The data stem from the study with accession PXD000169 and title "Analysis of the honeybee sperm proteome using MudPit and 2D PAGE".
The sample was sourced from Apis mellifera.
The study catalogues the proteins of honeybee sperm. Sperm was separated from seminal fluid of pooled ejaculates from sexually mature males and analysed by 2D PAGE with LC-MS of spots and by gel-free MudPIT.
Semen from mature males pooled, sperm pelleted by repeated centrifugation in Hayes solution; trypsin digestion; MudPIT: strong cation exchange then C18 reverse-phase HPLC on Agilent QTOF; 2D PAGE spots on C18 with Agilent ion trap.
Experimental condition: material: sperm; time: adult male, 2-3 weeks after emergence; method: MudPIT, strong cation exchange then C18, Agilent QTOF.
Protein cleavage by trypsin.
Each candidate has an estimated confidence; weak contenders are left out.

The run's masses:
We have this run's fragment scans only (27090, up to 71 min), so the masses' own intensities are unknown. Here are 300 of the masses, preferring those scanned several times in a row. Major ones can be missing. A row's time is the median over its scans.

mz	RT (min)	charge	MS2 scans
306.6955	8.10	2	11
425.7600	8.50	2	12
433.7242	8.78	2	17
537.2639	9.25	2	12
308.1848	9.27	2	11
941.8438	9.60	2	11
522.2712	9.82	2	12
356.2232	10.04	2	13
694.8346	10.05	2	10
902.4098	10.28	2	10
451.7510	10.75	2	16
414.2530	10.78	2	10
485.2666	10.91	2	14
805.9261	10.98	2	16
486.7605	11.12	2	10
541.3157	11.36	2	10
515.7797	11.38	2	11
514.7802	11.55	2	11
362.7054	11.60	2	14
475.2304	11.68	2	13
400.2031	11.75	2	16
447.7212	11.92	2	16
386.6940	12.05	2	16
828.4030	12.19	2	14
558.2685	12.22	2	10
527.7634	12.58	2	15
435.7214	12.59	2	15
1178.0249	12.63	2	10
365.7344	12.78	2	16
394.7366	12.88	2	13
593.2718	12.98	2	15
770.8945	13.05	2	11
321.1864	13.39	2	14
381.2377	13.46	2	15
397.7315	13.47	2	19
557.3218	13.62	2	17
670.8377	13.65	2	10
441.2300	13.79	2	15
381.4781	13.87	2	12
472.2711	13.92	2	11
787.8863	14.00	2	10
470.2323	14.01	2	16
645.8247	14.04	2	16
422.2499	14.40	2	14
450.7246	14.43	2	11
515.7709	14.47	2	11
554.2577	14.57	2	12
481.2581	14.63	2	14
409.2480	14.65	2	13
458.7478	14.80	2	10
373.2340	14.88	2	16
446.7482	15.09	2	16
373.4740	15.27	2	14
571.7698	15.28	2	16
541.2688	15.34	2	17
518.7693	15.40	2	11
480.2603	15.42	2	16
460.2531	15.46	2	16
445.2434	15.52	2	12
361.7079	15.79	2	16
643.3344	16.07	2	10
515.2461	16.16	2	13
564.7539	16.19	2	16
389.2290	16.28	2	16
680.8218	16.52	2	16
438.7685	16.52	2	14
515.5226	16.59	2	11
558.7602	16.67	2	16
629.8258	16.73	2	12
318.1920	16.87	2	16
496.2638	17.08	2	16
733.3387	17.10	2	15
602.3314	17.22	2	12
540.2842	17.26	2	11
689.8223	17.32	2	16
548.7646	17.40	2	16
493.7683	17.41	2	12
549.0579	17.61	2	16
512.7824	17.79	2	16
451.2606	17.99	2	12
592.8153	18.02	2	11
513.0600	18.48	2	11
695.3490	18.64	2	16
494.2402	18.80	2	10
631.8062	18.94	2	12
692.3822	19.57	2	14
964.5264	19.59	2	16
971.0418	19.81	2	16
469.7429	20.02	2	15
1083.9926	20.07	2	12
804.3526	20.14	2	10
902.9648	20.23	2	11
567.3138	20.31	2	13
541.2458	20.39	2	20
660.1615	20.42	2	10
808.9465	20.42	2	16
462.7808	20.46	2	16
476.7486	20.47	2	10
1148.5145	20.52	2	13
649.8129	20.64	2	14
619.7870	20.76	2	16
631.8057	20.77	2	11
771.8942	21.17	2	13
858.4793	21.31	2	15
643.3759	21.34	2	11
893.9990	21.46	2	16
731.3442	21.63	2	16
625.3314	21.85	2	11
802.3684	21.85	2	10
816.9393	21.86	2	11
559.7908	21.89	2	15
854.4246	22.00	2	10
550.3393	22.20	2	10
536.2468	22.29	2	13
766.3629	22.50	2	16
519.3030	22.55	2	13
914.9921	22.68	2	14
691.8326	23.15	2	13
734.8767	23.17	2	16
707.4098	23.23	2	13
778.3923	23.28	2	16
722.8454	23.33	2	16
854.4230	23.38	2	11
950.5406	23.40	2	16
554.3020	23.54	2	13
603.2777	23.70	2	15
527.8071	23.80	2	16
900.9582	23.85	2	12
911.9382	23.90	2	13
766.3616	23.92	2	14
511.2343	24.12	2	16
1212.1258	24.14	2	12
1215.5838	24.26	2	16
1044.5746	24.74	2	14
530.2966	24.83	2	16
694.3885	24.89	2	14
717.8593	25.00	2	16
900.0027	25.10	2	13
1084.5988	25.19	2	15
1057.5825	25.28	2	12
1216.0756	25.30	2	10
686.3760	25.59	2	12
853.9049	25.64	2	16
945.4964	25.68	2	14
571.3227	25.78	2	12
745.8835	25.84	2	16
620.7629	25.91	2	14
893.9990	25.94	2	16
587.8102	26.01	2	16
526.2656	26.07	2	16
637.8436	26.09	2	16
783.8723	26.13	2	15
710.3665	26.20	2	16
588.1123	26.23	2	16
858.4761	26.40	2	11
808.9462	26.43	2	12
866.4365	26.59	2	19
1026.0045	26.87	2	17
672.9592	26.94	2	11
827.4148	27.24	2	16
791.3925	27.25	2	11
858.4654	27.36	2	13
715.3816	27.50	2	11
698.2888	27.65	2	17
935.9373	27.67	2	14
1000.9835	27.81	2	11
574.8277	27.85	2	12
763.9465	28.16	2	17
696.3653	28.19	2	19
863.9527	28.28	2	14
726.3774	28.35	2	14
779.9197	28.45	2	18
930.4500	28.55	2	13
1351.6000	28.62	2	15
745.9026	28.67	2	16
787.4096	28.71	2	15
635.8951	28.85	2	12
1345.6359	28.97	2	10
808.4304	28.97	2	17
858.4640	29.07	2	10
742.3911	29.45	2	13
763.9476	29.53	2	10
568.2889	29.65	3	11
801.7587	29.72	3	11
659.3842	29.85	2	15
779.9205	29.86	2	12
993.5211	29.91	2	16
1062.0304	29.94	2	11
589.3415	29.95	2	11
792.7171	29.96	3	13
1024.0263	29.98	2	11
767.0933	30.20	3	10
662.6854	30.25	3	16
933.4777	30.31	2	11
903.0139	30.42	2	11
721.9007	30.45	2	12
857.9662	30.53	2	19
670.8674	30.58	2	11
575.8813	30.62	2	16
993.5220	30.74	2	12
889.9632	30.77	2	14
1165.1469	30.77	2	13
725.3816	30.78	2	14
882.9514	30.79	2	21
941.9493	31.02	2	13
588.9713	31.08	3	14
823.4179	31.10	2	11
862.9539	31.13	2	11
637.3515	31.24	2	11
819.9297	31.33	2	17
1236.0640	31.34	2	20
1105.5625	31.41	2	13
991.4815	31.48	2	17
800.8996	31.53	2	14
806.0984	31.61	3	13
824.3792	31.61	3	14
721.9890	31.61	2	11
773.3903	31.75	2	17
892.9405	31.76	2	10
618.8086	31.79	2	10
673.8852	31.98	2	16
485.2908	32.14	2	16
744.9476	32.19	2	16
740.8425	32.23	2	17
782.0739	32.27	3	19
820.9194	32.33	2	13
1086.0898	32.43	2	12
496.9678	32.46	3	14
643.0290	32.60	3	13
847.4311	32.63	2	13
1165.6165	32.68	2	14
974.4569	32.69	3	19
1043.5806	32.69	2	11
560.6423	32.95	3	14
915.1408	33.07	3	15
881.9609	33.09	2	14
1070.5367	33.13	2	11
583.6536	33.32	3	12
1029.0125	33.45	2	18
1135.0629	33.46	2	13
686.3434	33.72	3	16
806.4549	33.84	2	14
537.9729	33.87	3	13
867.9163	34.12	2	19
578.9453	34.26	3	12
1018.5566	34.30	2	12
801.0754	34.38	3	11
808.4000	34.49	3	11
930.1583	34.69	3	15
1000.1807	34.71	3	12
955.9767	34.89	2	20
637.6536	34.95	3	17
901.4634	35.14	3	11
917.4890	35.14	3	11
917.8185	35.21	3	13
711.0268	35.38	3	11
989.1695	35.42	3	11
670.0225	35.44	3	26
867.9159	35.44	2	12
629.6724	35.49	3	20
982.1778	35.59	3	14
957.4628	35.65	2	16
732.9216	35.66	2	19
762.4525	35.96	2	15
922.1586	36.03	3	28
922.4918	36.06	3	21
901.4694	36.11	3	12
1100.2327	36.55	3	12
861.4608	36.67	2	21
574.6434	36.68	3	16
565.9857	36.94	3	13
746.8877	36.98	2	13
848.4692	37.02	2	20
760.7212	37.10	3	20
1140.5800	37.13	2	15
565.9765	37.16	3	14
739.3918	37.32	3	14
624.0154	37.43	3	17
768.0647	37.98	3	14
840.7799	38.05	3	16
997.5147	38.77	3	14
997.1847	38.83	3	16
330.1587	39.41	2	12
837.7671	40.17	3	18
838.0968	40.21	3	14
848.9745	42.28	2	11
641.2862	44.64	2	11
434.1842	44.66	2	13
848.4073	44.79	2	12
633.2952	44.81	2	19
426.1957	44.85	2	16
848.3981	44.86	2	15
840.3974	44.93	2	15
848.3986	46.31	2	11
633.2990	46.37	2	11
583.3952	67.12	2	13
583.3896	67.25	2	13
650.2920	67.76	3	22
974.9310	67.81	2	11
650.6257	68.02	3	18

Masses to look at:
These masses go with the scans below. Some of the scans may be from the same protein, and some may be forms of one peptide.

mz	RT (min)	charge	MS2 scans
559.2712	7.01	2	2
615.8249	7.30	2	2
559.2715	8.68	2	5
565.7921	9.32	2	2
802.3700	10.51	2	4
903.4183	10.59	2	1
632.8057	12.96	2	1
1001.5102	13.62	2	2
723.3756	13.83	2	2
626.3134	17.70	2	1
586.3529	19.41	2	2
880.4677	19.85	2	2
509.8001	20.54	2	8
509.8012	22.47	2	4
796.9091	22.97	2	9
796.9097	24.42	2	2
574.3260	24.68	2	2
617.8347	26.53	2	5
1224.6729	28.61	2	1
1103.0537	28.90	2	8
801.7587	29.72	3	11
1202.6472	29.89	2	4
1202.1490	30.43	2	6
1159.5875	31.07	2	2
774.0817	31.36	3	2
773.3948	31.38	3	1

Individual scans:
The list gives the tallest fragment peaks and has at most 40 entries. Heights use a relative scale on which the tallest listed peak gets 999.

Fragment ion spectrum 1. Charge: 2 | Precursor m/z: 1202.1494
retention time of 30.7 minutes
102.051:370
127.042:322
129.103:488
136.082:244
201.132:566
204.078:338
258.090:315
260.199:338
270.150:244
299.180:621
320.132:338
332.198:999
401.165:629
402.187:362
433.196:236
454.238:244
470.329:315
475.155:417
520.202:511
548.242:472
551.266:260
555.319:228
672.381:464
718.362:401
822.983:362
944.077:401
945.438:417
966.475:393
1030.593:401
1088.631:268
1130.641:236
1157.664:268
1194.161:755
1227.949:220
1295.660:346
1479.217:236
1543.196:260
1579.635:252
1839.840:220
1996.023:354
Peptide call: DIDGFLVGGASLKPDFVQIVNAK (good)
Source protein: Triosephosphate isomerase (Tpi, A4ZXC4)
Labelled peaks:
129.103 y1-H2O+
201.132 a2+
320.132 int. DGF
332.198 y3+
401.165 b4+
548.242 b5+
1030.593 y20++
1130.641 y10+

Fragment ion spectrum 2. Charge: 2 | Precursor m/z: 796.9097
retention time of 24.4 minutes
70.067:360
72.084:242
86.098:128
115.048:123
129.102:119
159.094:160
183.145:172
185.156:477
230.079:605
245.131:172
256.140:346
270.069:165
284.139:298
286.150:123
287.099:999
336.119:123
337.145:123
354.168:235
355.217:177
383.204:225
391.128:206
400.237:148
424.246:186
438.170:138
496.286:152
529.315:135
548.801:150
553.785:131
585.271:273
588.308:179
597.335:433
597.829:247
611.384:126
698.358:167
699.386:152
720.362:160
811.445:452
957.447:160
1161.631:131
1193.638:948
Peptide call: DNGIPWVILGHSER (firm)
Source protein: Triosephosphate isomerase (Tpi, A4ZXC4)
Labelled peaks:
70.067 immonium P
72.084 immonium V
86.098 immonium L/I
159.094 immonium W
230.079 b2+
270.069 b3-NH3+
284.139 int. PW
286.150 y2-H2O+
287.099 b3+
383.204 int. PWV
496.286 int. IPWV
548.801 y9++
585.271 y5+
588.308 y10-H2O++
597.335 y10++
597.829 y10++ 13C
698.358 y6+
811.445 y7+
1193.638 y10+

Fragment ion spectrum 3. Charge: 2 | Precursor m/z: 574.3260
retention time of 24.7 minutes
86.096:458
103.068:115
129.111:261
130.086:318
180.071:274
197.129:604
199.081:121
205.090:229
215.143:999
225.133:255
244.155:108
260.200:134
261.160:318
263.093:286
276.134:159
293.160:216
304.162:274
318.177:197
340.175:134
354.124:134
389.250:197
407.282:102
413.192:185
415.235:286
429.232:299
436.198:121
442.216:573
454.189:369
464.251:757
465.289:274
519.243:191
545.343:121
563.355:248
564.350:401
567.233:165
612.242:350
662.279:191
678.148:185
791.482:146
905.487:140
Peptide call: EINDIVGFLK (good)
Source protein: Triosephosphate isomerase (Tpi, A4ZXC4)
Labelled peaks:
86.096 immonium L/I
130.086 y1-NH3+
215.143 a2+
260.200 y2+
304.162 int. VGF
318.177 int. GFL
389.250 y3-H2O+
454.189 b4-H2O+
563.355 y5+
791.482 y7+
905.487 y8+

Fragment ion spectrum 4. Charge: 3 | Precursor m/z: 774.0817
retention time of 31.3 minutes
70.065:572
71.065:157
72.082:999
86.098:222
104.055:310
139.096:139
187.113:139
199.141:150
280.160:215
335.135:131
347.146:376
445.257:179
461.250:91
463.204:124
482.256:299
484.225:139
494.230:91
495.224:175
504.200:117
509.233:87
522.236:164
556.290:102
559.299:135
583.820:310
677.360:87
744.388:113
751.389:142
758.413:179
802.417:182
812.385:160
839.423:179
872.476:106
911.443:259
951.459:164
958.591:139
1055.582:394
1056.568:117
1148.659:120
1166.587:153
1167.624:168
Peptide call: GPLDSNVEVVVGVPSIYLTYAK (good)
Source protein: Triosephosphate isomerase (Tpi, A4ZXC4)
Labelled peaks:
70.065 immonium P
72.082 immonium V
86.098 immonium L/I
199.141 int. VV
482.256 y4+
758.413 y6+
812.385 b8+
911.443 b9+
1055.582 y9+
1056.568 y9+ 13C
1166.587 b12+

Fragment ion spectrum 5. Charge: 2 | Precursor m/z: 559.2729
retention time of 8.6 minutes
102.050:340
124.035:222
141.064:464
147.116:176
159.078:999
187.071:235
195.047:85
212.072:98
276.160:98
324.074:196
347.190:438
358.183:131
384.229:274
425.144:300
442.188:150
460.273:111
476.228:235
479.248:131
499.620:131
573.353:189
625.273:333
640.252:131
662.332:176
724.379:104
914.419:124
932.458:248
Peptide call: GENDELIAEK (firm)
Source protein: Triosephosphate isomerase (Tpi, A4ZXC4)
Labelled peaks:
147.116 y1+
159.078 a2+
187.071 b2+
276.160 y2+
347.190 y3+
460.273 y4+
573.353 y5+
640.252 b6-H2O+
914.419 y8-NH3+

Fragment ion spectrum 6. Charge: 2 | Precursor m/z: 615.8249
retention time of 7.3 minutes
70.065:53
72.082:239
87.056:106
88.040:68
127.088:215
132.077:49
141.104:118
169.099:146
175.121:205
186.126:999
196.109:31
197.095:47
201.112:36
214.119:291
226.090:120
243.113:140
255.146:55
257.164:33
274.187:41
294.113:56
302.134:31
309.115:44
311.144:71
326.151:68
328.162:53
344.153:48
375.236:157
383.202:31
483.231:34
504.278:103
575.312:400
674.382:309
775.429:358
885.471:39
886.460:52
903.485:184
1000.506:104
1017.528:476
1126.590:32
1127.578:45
Peptide call: NVNQTVAETVR (firm)
Source protein: Triosephosphate isomerase (Tpi, A4ZXC4)
Labelled peaks:
72.082 immonium V
87.056 a1+
175.121 y1+
186.126 a2+
196.109 b2-H2O+
197.095 b2-NH3+
214.119 b2+
243.113 int. NQ
257.164 y2-NH3+
274.187 y2+
302.134 int. AET
326.151 int. NQT-H2O
328.162 b3+
344.153 int. NQT
375.236 y3+
504.278 y4+
575.312 y5+
674.382 y6+
775.429 y7+
885.471 y8-H2O+
886.460 y8-NH3+
903.485 y8+
1000.506 y9-NH3+
1017.528 y9+

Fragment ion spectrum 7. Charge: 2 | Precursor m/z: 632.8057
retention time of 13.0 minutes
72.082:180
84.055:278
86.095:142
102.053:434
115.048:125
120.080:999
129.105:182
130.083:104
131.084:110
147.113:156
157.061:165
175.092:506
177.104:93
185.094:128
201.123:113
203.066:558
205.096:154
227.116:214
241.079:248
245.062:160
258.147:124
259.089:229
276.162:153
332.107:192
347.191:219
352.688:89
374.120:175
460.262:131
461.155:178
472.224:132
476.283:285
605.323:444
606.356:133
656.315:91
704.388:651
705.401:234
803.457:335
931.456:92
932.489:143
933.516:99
Relative to scan 5, this peptide measures about 147.07 Da heavier. The peaks in common include scan 5's y1+, y2+, y3+ and y4+.
Peptide call: FGENDELIAEK (firm)
Source protein: Triosephosphate isomerase (Tpi, A4ZXC4)
Labelled peaks:
86.095 immonium L/I
102.053 immonium E
120.080 immonium F
129.105 y1-H2O+
130.083 y1-NH3+
147.113 y1+
177.104 a2+
205.096 b2+
258.147 y2-H2O+
276.162 y2+
347.191 y3+
460.262 y4+
931.456 y8+

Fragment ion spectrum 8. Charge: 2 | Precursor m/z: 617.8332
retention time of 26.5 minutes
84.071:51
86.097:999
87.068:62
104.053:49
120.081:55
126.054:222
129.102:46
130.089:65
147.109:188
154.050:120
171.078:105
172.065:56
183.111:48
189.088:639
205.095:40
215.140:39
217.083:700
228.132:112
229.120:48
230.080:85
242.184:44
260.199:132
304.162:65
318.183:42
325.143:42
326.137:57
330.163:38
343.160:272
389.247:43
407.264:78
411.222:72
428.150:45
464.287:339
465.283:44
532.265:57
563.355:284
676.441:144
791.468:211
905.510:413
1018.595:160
Against scan 3, this peptide measures about 87.01 Da heavier. Recurring here: scan 3's y2+, y5+ and y7+.
Peptide call: SEINDIVGFLK (firm)
Source protein: Triosephosphate isomerase (Tpi, A4ZXC4)
Labelled peaks:
86.097 immonium L/I
120.081 immonium F
129.102 y1-H2O+
130.089 y1-NH3+
147.109 y1+
189.088 a2+
205.095 int. GF
217.083 b2+
228.132 int. IN
229.120 int. DI
230.080 int. ND
242.184 y2-H2O+
260.199 y2+
304.162 int. VGF
318.183 int. GFL
330.163 b3+
343.160 int. IND
407.264 y3+
464.287 y4+
465.283 y4+ 13C
563.355 y5+
676.441 y6+
791.468 y7+
905.510 y8+
1018.595 y9+

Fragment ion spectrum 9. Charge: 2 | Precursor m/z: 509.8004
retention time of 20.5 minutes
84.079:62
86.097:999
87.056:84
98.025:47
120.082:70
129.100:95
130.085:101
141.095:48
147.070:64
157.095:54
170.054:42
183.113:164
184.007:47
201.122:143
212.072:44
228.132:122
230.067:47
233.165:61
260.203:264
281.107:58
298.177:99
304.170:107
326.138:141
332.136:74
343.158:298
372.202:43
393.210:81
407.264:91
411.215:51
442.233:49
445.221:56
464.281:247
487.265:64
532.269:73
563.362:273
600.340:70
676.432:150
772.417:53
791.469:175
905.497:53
Against scan 3, the neutral mass is about 129.05 Da lighter. Shared peaks include that scan's y2+, y5+, y7+ and y8+.
Peptide call: INDIVGFLK (firm)
Source protein: Triosephosphate isomerase (Tpi, A4ZXC4)
Labelled peaks:
84.079 immonium K-NH3
86.097 immonium L/I
87.056 immonium N
120.082 immonium F
129.100 y1-H2O+
130.085 y1-NH3+
157.095 int. VG
228.132 b2+
260.203 y2+
326.138 b3-NH3+
343.158 b3+
407.264 y3+
442.233 int. NDIV
464.281 y4+
563.362 y5+
676.432 y6+
791.469 y7+
905.497 y8+

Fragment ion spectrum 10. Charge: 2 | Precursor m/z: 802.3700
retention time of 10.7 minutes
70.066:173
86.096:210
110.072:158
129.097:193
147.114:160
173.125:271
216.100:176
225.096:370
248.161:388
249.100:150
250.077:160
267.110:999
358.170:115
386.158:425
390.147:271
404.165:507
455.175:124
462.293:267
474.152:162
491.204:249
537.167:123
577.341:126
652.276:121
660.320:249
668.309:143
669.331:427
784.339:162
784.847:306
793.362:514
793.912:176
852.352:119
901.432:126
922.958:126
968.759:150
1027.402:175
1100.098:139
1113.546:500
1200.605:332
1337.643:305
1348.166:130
Peptide call: EHHSPYFEDITTK (firm)
Source protein: Uncharacterized protein LOC551946 isoform X1 (551946, A0A7M7LMK7)
Labelled peaks:
70.066 immonium P
86.096 immonium L/I
110.072 immonium H
147.114 y1+
225.096 int. HS
248.161 y2+
249.100 b2-H2O+
267.110 b2+
386.158 b3-H2O+
404.165 b3+
462.293 y4+
491.204 b4+
660.320 y11-H2O++
669.331 y11++
793.362 p-H2O++
1027.402 b8+
1113.546 y9+
1200.605 y10+
1337.643 y11+

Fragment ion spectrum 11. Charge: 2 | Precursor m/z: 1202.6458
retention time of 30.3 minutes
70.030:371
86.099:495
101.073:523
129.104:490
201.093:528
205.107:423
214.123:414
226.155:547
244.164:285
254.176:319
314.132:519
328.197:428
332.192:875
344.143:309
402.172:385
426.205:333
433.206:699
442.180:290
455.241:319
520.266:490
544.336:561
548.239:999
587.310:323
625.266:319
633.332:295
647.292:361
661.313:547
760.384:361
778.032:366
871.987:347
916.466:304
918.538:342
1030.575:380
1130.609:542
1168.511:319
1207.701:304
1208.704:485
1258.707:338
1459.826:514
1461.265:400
Peptide call: DIDGFLVGGASLKPDFVQIVNAK selected as M+1 (good)
Source protein: Triosephosphate isomerase (Tpi, A4ZXC4)
Labelled peaks:
101.073 immonium Q
129.104 y1-H2O+
332.192 y3+
344.143 b3+
433.206 int. IDGF
544.336 y5+
548.239 b5+
661.313 b6+
760.384 b7+
871.987 y17++
918.538 y8+
1030.575 y20++
1130.609 y10+
1258.707 y11+

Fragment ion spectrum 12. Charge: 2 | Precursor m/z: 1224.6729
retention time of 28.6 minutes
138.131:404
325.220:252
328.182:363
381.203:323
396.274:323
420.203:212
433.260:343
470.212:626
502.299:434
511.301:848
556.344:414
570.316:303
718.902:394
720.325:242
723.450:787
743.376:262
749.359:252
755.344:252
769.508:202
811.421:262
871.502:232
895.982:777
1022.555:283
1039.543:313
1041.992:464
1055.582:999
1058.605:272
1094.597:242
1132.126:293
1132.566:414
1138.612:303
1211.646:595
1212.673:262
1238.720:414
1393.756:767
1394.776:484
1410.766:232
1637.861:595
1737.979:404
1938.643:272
Peptide call: KGPLDSNVEVVVGVPSIYLTYAK (good)
Source protein: Triosephosphate isomerase (Tpi, A4ZXC4)
Labelled peaks:
328.182 int. VEV
381.203 y3+
396.274 b4+
511.301 b5+
811.421 b8+
871.502 y7+
1022.555 b10-NH3+
1039.543 b10+
1055.582 y9+
1132.126 y21++
1138.612 b11+
1211.646 y11+
1393.756 b14+
1394.776 b14+ 13C
1637.861 y15+

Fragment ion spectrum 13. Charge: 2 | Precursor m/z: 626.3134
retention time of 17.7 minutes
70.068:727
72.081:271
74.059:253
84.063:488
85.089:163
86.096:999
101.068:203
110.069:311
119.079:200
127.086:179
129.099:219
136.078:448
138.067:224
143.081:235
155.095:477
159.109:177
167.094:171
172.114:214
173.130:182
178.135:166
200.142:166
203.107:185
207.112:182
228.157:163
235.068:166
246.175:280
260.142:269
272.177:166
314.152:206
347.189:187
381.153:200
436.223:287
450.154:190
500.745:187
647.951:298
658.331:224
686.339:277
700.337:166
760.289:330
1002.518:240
Peptide call: no reliable match

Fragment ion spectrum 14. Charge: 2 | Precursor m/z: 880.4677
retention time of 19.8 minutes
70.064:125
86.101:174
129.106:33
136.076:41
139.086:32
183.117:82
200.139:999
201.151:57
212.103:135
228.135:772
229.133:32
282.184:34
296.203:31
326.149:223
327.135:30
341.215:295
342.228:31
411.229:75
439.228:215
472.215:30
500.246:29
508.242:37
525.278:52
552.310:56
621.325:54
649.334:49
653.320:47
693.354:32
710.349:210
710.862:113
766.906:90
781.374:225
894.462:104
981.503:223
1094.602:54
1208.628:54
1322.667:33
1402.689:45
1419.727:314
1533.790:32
Peptide call: NILPNNISIAGQNTYK (firm)
Source protein: Triosephosphate isomerase (Tpi, A4ZXC4)
Labelled peaks:
70.064 immonium P
136.076 immonium Y
200.139 a2+
212.103 int. PN
228.135 b2+
326.149 int. PNN
341.215 b3+
411.229 y3+
439.228 y8-NH3++
508.242 y4-NH3+
525.278 y4+
552.310 b5+
649.334 b6-NH3+
653.320 y5+
710.349 y6+
766.906 y14++
781.374 y7+
894.462 y8+
981.503 y9+
1094.602 y10+
1208.628 y11+
1322.667 y12+
1402.689 y13-NH3+
1419.727 y13+

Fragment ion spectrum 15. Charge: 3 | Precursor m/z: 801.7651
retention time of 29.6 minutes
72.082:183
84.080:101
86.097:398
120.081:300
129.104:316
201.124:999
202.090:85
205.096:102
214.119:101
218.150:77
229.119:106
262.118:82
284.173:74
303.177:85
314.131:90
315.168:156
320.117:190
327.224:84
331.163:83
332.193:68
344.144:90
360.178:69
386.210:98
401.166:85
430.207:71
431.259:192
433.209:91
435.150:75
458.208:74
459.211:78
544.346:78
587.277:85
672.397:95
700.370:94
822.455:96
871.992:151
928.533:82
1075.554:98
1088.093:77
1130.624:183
The same neutral mass as scan 1, in a different charge state. Shared peaks include that scan's b4+, y3+ and y10+.
Peptide call: DIDGFLVGGASLKPDFVQIVNAK (firm)
Source protein: Triosephosphate isomerase (Tpi, A4ZXC4)
Labelled peaks:
72.082 immonium V
84.080 immonium K-NH3
86.097 immonium L/I
120.081 immonium F
129.104 y1-H2O+
201.124 a2+
205.096 int. GF
214.119 int. VN
218.150 y2+
229.119 b2+
315.168 y3-NH3+
332.193 y3+
344.144 b3+
401.166 b4+
431.259 y4+
433.209 int. IDGF
544.346 y5+
587.277 int. PDFVQ
672.397 y6+
700.370 int. PDFVQI
822.455 y16++
871.992 y17++
928.533 y18++
1088.093 y21++
1130.624 y10+

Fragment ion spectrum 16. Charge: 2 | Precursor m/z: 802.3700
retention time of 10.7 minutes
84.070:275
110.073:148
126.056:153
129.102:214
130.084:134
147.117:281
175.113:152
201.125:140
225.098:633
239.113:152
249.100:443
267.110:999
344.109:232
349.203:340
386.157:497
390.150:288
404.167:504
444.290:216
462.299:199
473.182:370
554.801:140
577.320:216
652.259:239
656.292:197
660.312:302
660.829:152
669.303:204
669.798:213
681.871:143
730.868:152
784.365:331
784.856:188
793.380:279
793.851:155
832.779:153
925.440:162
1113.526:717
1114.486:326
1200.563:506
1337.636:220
The same precursor as scan 10 and at about the same time. The peaks in common include scan 10's b2+, b3+, y1+, y4+, y9+ and y11+.
Peptide call: EHHSPYFEDITTK (firm)
Source protein: Uncharacterized protein LOC551946 isoform X1 (551946, A0A7M7LMK7)
Labelled peaks:
110.073 immonium H
129.102 y1-H2O+
130.084 y1-NH3+
147.117 y1+
225.098 int. HS
239.113 a2+
249.100 b2-H2O+
267.110 b2+
349.203 y3+
386.157 b3-H2O+
404.167 b3+
444.290 y4-H2O+
462.299 y4+
473.182 b4-H2O+
577.320 y5+
652.259 int. PYFED
660.312 y11-H2O++
660.829 y11-NH3++
669.303 y11++
669.798 b11-H2O++
793.380 p-H2O++
793.851 p-NH3++
1113.526 y9+
1200.563 y10+
1337.636 y11+

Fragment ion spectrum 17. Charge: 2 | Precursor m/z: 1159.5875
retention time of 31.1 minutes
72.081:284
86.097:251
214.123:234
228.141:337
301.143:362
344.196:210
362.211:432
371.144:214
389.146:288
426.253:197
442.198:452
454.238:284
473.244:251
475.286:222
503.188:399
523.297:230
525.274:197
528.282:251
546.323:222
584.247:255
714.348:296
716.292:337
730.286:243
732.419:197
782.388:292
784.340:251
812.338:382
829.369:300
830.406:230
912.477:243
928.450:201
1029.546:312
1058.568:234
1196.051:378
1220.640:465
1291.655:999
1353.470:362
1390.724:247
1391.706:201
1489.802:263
Peptide call: INSWDNVVVAYEPVWAIGTGK (good)
Source protein: Triosephosphate isomerase (Tpi, A4ZXC4)
Labelled peaks:
72.081 immonium V
86.097 immonium L/I
228.141 b2+
344.196 y4-H2O+
362.211 y4+
389.146 int. SWD
454.238 int. PVWA
475.286 y5+
503.188 int. NSWD
546.323 y6+
732.419 y7+
812.338 b7-NH3+
829.369 b7+
928.450 b8+
1220.640 y11+
1291.655 y12+
1390.724 y13+
1391.706 y13+ 13C
1489.802 y14+

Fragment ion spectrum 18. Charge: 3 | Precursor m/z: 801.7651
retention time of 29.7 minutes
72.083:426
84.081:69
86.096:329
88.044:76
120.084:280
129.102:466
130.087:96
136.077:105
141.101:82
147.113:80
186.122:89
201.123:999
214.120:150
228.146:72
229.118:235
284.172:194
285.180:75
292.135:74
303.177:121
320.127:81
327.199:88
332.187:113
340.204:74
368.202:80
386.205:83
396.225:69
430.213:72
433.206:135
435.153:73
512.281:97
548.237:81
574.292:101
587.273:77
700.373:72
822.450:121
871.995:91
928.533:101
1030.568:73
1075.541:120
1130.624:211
Same precursor as scan 15 and at about the same time. Recurring here: that scan's b2+, y3+, y10+, y16++, y17++ and y18++.
Peptide call: DIDGFLVGGASLKPDFVQIVNAK (good)
Source protein: Triosephosphate isomerase (Tpi, A4ZXC4)
Labelled peaks:
72.083 immonium V
84.081 immonium K-NH3
86.096 immonium L/I
129.102 y1-H2O+
130.087 y1-NH3+
147.113 y1+
186.122 int. VN-CO
201.123 a2+
214.120 int. VN
229.118 b2+
320.127 int. DGF
327.199 int. IVN
332.187 y3+
433.206 int. IDGF
548.237 b5+
587.273 int. PDFVQ
700.373 int. PDFVQI
822.450 y16++
871.995 y17++
928.533 y18++
1030.568 y20++
1130.624 y10+

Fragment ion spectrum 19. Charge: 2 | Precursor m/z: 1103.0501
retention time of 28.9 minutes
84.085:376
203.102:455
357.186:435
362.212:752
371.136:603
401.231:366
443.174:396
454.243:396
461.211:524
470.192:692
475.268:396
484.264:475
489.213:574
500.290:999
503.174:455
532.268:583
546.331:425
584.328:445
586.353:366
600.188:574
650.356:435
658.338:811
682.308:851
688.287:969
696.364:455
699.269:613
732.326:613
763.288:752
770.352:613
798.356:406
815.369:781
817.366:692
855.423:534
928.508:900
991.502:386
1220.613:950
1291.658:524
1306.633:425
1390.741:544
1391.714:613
Against scan 17, the neutral mass is about 113.07 Da lighter. Recurring here: that scan's y4+, y6+, y12+ and y13+. Shifted by that mass: that scan's b8+ to 815.369 (b7+ here).
Peptide call: NSWDNVVVAYEPVWAIGTGK (good)
Source protein: Triosephosphate isomerase (Tpi, A4ZXC4)
Labelled peaks:
357.186 int. VWA
362.212 y4+
371.136 b3-NH3+
454.243 int. PVWA
503.174 b4+
546.331 y6+
600.188 b5-NH3+
699.269 b6-NH3+
798.356 b7-NH3+
815.369 b7+
928.508 y9+
1220.613 y11+
1291.658 y12+
1390.741 y13+

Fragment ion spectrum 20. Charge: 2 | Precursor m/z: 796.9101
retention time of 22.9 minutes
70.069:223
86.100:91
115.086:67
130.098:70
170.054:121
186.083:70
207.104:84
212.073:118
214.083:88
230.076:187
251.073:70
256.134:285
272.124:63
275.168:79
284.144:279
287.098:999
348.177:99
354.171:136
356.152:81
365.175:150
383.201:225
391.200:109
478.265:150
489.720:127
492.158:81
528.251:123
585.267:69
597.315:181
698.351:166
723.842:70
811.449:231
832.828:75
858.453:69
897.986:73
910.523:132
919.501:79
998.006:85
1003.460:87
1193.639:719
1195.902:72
The same precursor as scan 2. The peaks in common include scan 2's b2+, b3+, y5+, y6+, y7+ and y10+.
Peptide call: DNGIPWVILGHSER (firm)
Source protein: Triosephosphate isomerase (Tpi, A4ZXC4)
Labelled peaks:
212.073 b2-H2O+
230.076 b2+
284.144 int. PW
287.098 b3+
383.201 int. PWV
391.200 y3+
528.251 y4+
585.267 y5+
597.315 y10++
698.351 y6+
811.449 y7+
910.523 y8+
1193.639 y10+

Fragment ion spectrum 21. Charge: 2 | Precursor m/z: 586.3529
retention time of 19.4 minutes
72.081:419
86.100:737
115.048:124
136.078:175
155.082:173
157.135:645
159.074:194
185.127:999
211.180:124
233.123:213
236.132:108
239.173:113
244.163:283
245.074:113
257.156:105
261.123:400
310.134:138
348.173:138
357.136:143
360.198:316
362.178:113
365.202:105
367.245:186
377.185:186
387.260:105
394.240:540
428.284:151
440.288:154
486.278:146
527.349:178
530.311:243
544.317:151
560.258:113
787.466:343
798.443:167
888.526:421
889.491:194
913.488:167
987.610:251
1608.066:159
Peptide call: ALVTPYVLAPK (good)
Source protein: Uncharacterized protein LOC113218530 (LOC113218530, A0A7M7MVX8)
Labelled peaks:
72.081 immonium V
136.078 immonium Y
157.135 a2+
185.127 b2+
233.123 int. PY-CO
244.163 y2+
261.123 int. PY
394.240 y7++
428.284 y4+
527.349 y5+
544.317 int. PYVLA
787.466 y7+
888.526 y8+
987.610 y9+

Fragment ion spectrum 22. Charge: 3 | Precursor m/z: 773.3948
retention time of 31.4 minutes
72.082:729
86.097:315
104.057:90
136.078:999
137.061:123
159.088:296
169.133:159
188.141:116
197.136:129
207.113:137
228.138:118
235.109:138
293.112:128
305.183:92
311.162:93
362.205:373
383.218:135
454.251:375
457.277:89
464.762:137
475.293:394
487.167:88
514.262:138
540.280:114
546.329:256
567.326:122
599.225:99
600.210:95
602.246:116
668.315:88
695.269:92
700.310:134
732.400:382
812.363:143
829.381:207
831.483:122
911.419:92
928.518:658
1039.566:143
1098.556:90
Same neutral mass as scan 17, at another charge and at about the same time. Recurring here: scan 17's b2+, b7+, y4+, y5+ and y6+.
Peptide call: INSWDNVVVAYEPVWAIGTGK (firm)
Source protein: Triosephosphate isomerase (Tpi, A4ZXC4)
Labelled peaks:
72.082 immonium V
86.097 immonium L/I
136.078 immonium Y
207.113 int. AY-CO
228.138 b2+
235.109 int. AY
293.112 int. YE
305.183 y3+
362.205 y4+
454.251 int. PVWA
457.277 y5-H2O+
464.762 y9++
475.293 y5+
546.329 y6+
567.326 int. PVWAI
599.225 b5-NH3+
732.400 y7+
812.363 b7-NH3+
829.381 b7+
831.483 y8+
911.419 b8-NH3+
928.518 y9+
1039.566 y10-H2O+
1098.556 b10+

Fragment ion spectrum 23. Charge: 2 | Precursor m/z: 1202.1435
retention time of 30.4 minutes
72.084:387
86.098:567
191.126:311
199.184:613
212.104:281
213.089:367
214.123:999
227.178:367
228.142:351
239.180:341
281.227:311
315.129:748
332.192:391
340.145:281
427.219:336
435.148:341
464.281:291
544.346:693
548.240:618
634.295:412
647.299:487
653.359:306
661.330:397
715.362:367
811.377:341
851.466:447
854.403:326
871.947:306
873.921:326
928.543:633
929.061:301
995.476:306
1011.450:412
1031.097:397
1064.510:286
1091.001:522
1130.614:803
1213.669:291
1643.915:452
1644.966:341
Same neutral mass as scan 15, at another charge. Recurring here: scan 15's y3+, y5+, y10+ and y18++.
Peptide call: DIDGFLVGGASLKPDFVQIVNAK (good)
Source protein: Triosephosphate isomerase (Tpi, A4ZXC4)
Labelled peaks:
72.084 immonium V
86.098 immonium L/I
214.123 int. VGG
332.192 y3+
544.346 y5+
548.240 b5+
661.330 b6+
928.543 y18++
1130.614 y10+
1643.915 y16+

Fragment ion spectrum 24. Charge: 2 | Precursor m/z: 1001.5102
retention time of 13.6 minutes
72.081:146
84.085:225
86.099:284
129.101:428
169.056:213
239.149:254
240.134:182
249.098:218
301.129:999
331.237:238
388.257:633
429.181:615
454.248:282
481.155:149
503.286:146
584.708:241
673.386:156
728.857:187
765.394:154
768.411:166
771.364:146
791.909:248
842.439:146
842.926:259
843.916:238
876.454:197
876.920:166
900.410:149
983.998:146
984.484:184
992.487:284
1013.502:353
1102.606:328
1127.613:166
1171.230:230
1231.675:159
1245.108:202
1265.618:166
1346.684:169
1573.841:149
Peptide call: YHQKVDELISSAQDAAVK (firm)
Source protein: Receptor expression-enhancing protein (551678, A0A7M7TFR1)
Labelled peaks:
72.081 immonium V
86.099 immonium L/I
129.101 y1-H2O+
301.129 b2+
388.257 y4+
429.181 b3+
503.286 y5+
771.364 b6+
842.439 y16-H2O++
842.926 y16-NH3++
876.454 y9+
900.410 b7+
992.487 p-H2O++
1013.502 b8+
1102.606 y11+
1231.675 y12+
1346.684 y13+
1573.841 y15+

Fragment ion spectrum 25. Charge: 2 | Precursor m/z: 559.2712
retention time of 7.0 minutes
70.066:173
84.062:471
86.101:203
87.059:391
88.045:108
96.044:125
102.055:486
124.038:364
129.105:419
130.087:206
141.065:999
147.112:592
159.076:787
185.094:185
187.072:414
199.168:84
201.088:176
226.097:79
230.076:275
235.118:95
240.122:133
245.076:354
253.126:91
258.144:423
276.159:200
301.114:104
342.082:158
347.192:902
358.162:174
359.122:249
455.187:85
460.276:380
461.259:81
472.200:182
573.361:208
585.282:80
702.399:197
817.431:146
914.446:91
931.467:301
The same precursor as scan 5, but 2 min earlier. The peaks in common include scan 5's b2+, y1+, y2+, y3+, y4+ and y5+.
Peptide call: GENDELIAEK (firm)
Source protein: Triosephosphate isomerase (Tpi, A4ZXC4)
Labelled peaks:
102.055 immonium E
129.105 y1-H2O+
130.087 y1-NH3+
147.112 y1+
159.076 a2+
187.072 b2+
201.088 int. AE
230.076 int. ND
245.076 int. DE
258.144 y2-H2O+
276.159 y2+
301.114 b3+
347.192 y3+
358.162 int. DEL
359.122 int. END
460.276 y4+
472.200 int. NDEL
573.361 y5+
702.399 y6+
817.431 y7+
914.446 y8-NH3+
931.467 y8+

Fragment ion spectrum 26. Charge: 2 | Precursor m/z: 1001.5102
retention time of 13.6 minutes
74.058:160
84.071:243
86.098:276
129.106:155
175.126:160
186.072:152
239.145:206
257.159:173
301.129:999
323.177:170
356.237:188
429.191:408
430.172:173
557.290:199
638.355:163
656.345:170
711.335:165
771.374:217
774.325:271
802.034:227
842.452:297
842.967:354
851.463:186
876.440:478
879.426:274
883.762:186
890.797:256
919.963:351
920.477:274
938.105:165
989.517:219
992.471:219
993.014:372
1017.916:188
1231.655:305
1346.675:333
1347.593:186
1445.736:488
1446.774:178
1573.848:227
The same precursor as scan 24 and at about the same time. Recurring here: scan 24's b2+, b3+, b6+, y9+, y12+, y13+ and y15+.
Peptide call: YHQKVDELISSAQDAAVK (good)
Source protein: Receptor expression-enhancing protein (551678, A0A7M7TFR1)
Labelled peaks:
86.098 immonium L/I
257.159 int. QK
301.129 b2+
429.191 b3+
557.290 b4+
638.355 b5-H2O+
656.345 b5+
771.374 b6+
842.452 y16-H2O++
842.967 y16-NH3++
851.463 y16++
876.440 y9+
919.963 y17++
920.477 y17++ 13C
989.517 y10+
993.014 p-NH3++
1231.655 y12+
1346.675 y13+
1445.736 y14+
1573.848 y15+

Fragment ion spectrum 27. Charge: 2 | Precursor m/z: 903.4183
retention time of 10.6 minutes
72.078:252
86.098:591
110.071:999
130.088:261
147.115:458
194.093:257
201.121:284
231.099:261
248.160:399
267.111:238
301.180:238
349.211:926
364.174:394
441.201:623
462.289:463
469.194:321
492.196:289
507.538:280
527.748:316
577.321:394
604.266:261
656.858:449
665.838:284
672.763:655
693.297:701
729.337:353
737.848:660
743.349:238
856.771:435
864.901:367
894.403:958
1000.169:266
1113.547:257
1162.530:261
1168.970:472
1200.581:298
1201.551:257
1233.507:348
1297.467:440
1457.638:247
Against scan 10, the neutral mass is about 202.10 Da heavier. Shared peaks include that scan's y1+, y2+, y4+, y9+ and y10+. Moved by the same mass: that scan's b2+ to 469.194 (b4+ here), b4+ to 693.297 (b6+ here).
Peptide call: TTEHHSPYFEDITTK (firm)
Source protein: Uncharacterized protein LOC551946 isoform X1 (551946, A0A7M7LMK7)
Labelled peaks:
86.098 immonium L/I
110.071 immonium H
130.088 y1-NH3+
147.115 y1+
231.099 int. TE
248.160 y2+
267.111 int. EH
349.211 y3+
462.289 y4+
469.194 b4+
577.321 y5+
672.763 b11++
693.297 b6+
729.337 b12++
737.848 y12++
894.403 p-H2O++
1113.547 y9+
1200.581 y10+
1457.638 b12+

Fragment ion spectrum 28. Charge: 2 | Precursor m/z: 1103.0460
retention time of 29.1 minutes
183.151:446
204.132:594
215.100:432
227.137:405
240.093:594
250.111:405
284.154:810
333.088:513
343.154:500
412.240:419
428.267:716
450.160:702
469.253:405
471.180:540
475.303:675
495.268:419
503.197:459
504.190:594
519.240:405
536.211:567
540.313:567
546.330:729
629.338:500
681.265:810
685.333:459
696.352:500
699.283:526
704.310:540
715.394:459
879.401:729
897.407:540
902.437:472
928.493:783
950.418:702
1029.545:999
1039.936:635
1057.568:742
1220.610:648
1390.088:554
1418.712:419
The same precursor as scan 19 and at about the same time. Recurring here: scan 19's y6+, y9+ and y11+.
Peptide call: NSWDNVVVAYEPVWAIGTGK (good)
Source protein: Triosephosphate isomerase (Tpi, A4ZXC4)
Labelled peaks:
204.132 y2+
475.303 y5+
503.197 b4+
546.330 y6+
699.283 b6-NH3+
715.394 y7-NH3+
897.407 b8-NH3+
928.493 y9+
1057.568 y10+
1220.610 y11+

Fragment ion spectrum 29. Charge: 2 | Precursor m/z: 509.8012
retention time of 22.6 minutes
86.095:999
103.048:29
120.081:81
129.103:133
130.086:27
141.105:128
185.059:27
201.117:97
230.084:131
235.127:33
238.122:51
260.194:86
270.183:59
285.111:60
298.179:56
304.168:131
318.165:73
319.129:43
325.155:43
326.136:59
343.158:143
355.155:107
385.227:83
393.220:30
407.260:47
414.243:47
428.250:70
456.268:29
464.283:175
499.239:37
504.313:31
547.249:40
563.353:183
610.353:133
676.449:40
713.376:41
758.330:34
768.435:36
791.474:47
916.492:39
Same precursor as scan 9, but 2 min later. The peaks in common include that scan's b3+, y3+, y4+, y5+ and y7+.
Peptide call: INDIVGFLK (firm)
Source protein: Triosephosphate isomerase (Tpi, A4ZXC4)
Labelled peaks:
86.095 immonium L/I
120.081 immonium F
129.103 y1-H2O+
130.086 y1-NH3+
260.194 y2+
270.183 int. IVG
304.168 int. VGF
325.155 b3-H2O+
326.136 b3-NH3+
343.158 b3+
407.260 y3+
464.283 y4+
563.353 y5+
676.449 y6+
791.474 y7+

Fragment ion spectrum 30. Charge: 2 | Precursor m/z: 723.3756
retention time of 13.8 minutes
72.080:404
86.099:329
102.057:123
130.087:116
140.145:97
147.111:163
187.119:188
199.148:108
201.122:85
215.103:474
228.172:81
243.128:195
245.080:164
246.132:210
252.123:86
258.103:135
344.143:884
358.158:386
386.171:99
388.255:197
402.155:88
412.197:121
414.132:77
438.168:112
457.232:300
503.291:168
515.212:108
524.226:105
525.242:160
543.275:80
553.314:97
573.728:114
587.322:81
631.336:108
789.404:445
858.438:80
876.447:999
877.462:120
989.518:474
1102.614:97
Relative to scan 24, this peptide measures about 556.27 Da lighter. The peaks in common include that scan's y4+, y5+, y9+ and y11+. Moved by the same mass: that scan's b7+ to 344.143 (b3+ here), b8+ to 457.232 (b4+ here).
Peptide call: VDELISSAQDAAVK (firm)
Source protein: Receptor expression-enhancing protein (551678, A0A7M7TFR1)
Labelled peaks:
72.080 immonium V
86.099 immonium L/I
102.057 immonium E
130.087 y1-NH3+
147.111 y1+
201.122 int. IS
215.103 b2+
228.172 y2-H2O+
245.080 int. DE
344.143 b3+
358.158 int. DEL
386.171 int. AQDA
388.255 y4+
402.155 int. SAQD
457.232 b4+
503.291 y5+
543.275 y11-NH3++
631.336 y6+
789.404 y8+
858.438 y9-H2O+
876.447 y9+
877.462 y9+ 13C
989.518 y10+
1102.614 y11+

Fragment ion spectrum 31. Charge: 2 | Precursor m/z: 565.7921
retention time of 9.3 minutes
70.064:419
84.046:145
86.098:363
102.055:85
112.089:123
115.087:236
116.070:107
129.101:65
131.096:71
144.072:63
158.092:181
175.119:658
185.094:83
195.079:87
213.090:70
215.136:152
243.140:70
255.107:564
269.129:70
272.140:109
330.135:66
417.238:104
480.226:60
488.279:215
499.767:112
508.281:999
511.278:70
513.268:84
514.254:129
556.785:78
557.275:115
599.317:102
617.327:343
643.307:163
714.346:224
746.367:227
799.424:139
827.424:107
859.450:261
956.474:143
Peptide call: SSPAAVENTVR (tentative); else VDWIEALER (speculative)
More than one peptide fits the precursor and some of the fragments.
Source protein: Uncharacterized protein LOC113218530 (LOC113218530, A0A7M7MVX8), if the peptide is right
Labelled peaks under the best match:
70.064 immonium P
84.046 immonium E-H2O
102.055 immonium E
112.089 immonium R-NH3
158.092 y1-NH3+
175.119 y1+
513.268 b6+
556.785 p-H2O++
557.275 p-NH3++
859.450 y8+
956.474 b10+

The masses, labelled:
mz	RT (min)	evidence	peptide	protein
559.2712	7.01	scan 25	GENDELIAEK	Tpi
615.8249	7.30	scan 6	NVNQTVAETVR	Tpi
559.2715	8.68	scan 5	GENDELIAEK	Tpi
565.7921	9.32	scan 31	SSPAAVENTVR (uncertain)	Uncharacterized protein LOC113218530 (A0A7M7MVX8), if the peptide is right
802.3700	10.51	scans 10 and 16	EHHSPYFEDITTK	Uncharacterized protein LOC551946 isoform X1 (A0A7M7LMK7)
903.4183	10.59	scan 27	TTEHHSPYFEDITTK	Uncharacterized protein LOC551946 isoform X1 (A0A7M7LMK7)
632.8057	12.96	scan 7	FGENDELIAEK	Tpi
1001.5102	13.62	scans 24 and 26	YHQKVDELISSAQDAAVK	Receptor expression-enhancing protein (A0A7M7TFR1)
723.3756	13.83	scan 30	VDELISSAQDAAVK	Receptor expression-enhancing protein (A0A7M7TFR1)
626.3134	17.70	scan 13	unknown	-
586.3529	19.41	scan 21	ALVTPYVLAPK	Uncharacterized protein LOC113218530 (A0A7M7MVX8)
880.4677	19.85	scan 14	NILPNNISIAGQNTYK	Tpi
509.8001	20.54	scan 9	INDIVGFLK	Tpi
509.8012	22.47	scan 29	INDIVGFLK	Tpi
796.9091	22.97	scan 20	DNGIPWVILGHSER	Tpi
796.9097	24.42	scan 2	DNGIPWVILGHSER	Tpi
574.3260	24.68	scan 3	EINDIVGFLK	Tpi
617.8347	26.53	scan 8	SEINDIVGFLK	Tpi
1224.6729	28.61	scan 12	KGPLDSNVEVVVGVPSIYLTYAK	Tpi
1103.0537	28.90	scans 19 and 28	NSWDNVVVAYEPVWAIGTGK	Tpi
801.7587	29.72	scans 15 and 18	DIDGFLVGGASLKPDFVQIVNAK	Tpi
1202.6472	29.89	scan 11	DIDGFLVGGASLKPDFVQIVNAK selected as M+1	Tpi
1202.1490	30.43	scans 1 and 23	DIDGFLVGGASLKPDFVQIVNAK	Tpi
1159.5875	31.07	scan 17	INSWDNVVVAYEPVWAIGTGK	Tpi
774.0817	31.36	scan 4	GPLDSNVEVVVGVPSIYLTYAK	Tpi
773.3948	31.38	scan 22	INSWDNVVVAYEPVWAIGTGK	Tpi

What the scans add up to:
- Scans 1, 2, 3, 4, 5, 6, 7, 8, 9, 11, 12, 14, 15, 17, 18, 19, 20, 22, 23, 25, 28 and 29: 13 peptides of Triosephosphate isomerase (Tpi, A4ZXC4). These scans cover residues 18-67, 84-97, 101-111, 153-173, 194-204 and 224-246 of its 247 residues.
- Scans 10, 16 and 27: 2 peptides of Uncharacterized protein LOC551946 isoform X1 (551946, A0A7M7LMK7). These scans cover residues 13-27 of its 491 residues.
- Scans 24, 26 and 30: 2 peptides of Receptor expression-enhancing protein (551678, A0A7M7TFR1). These scans cover residues 151-168 of its 178 residues.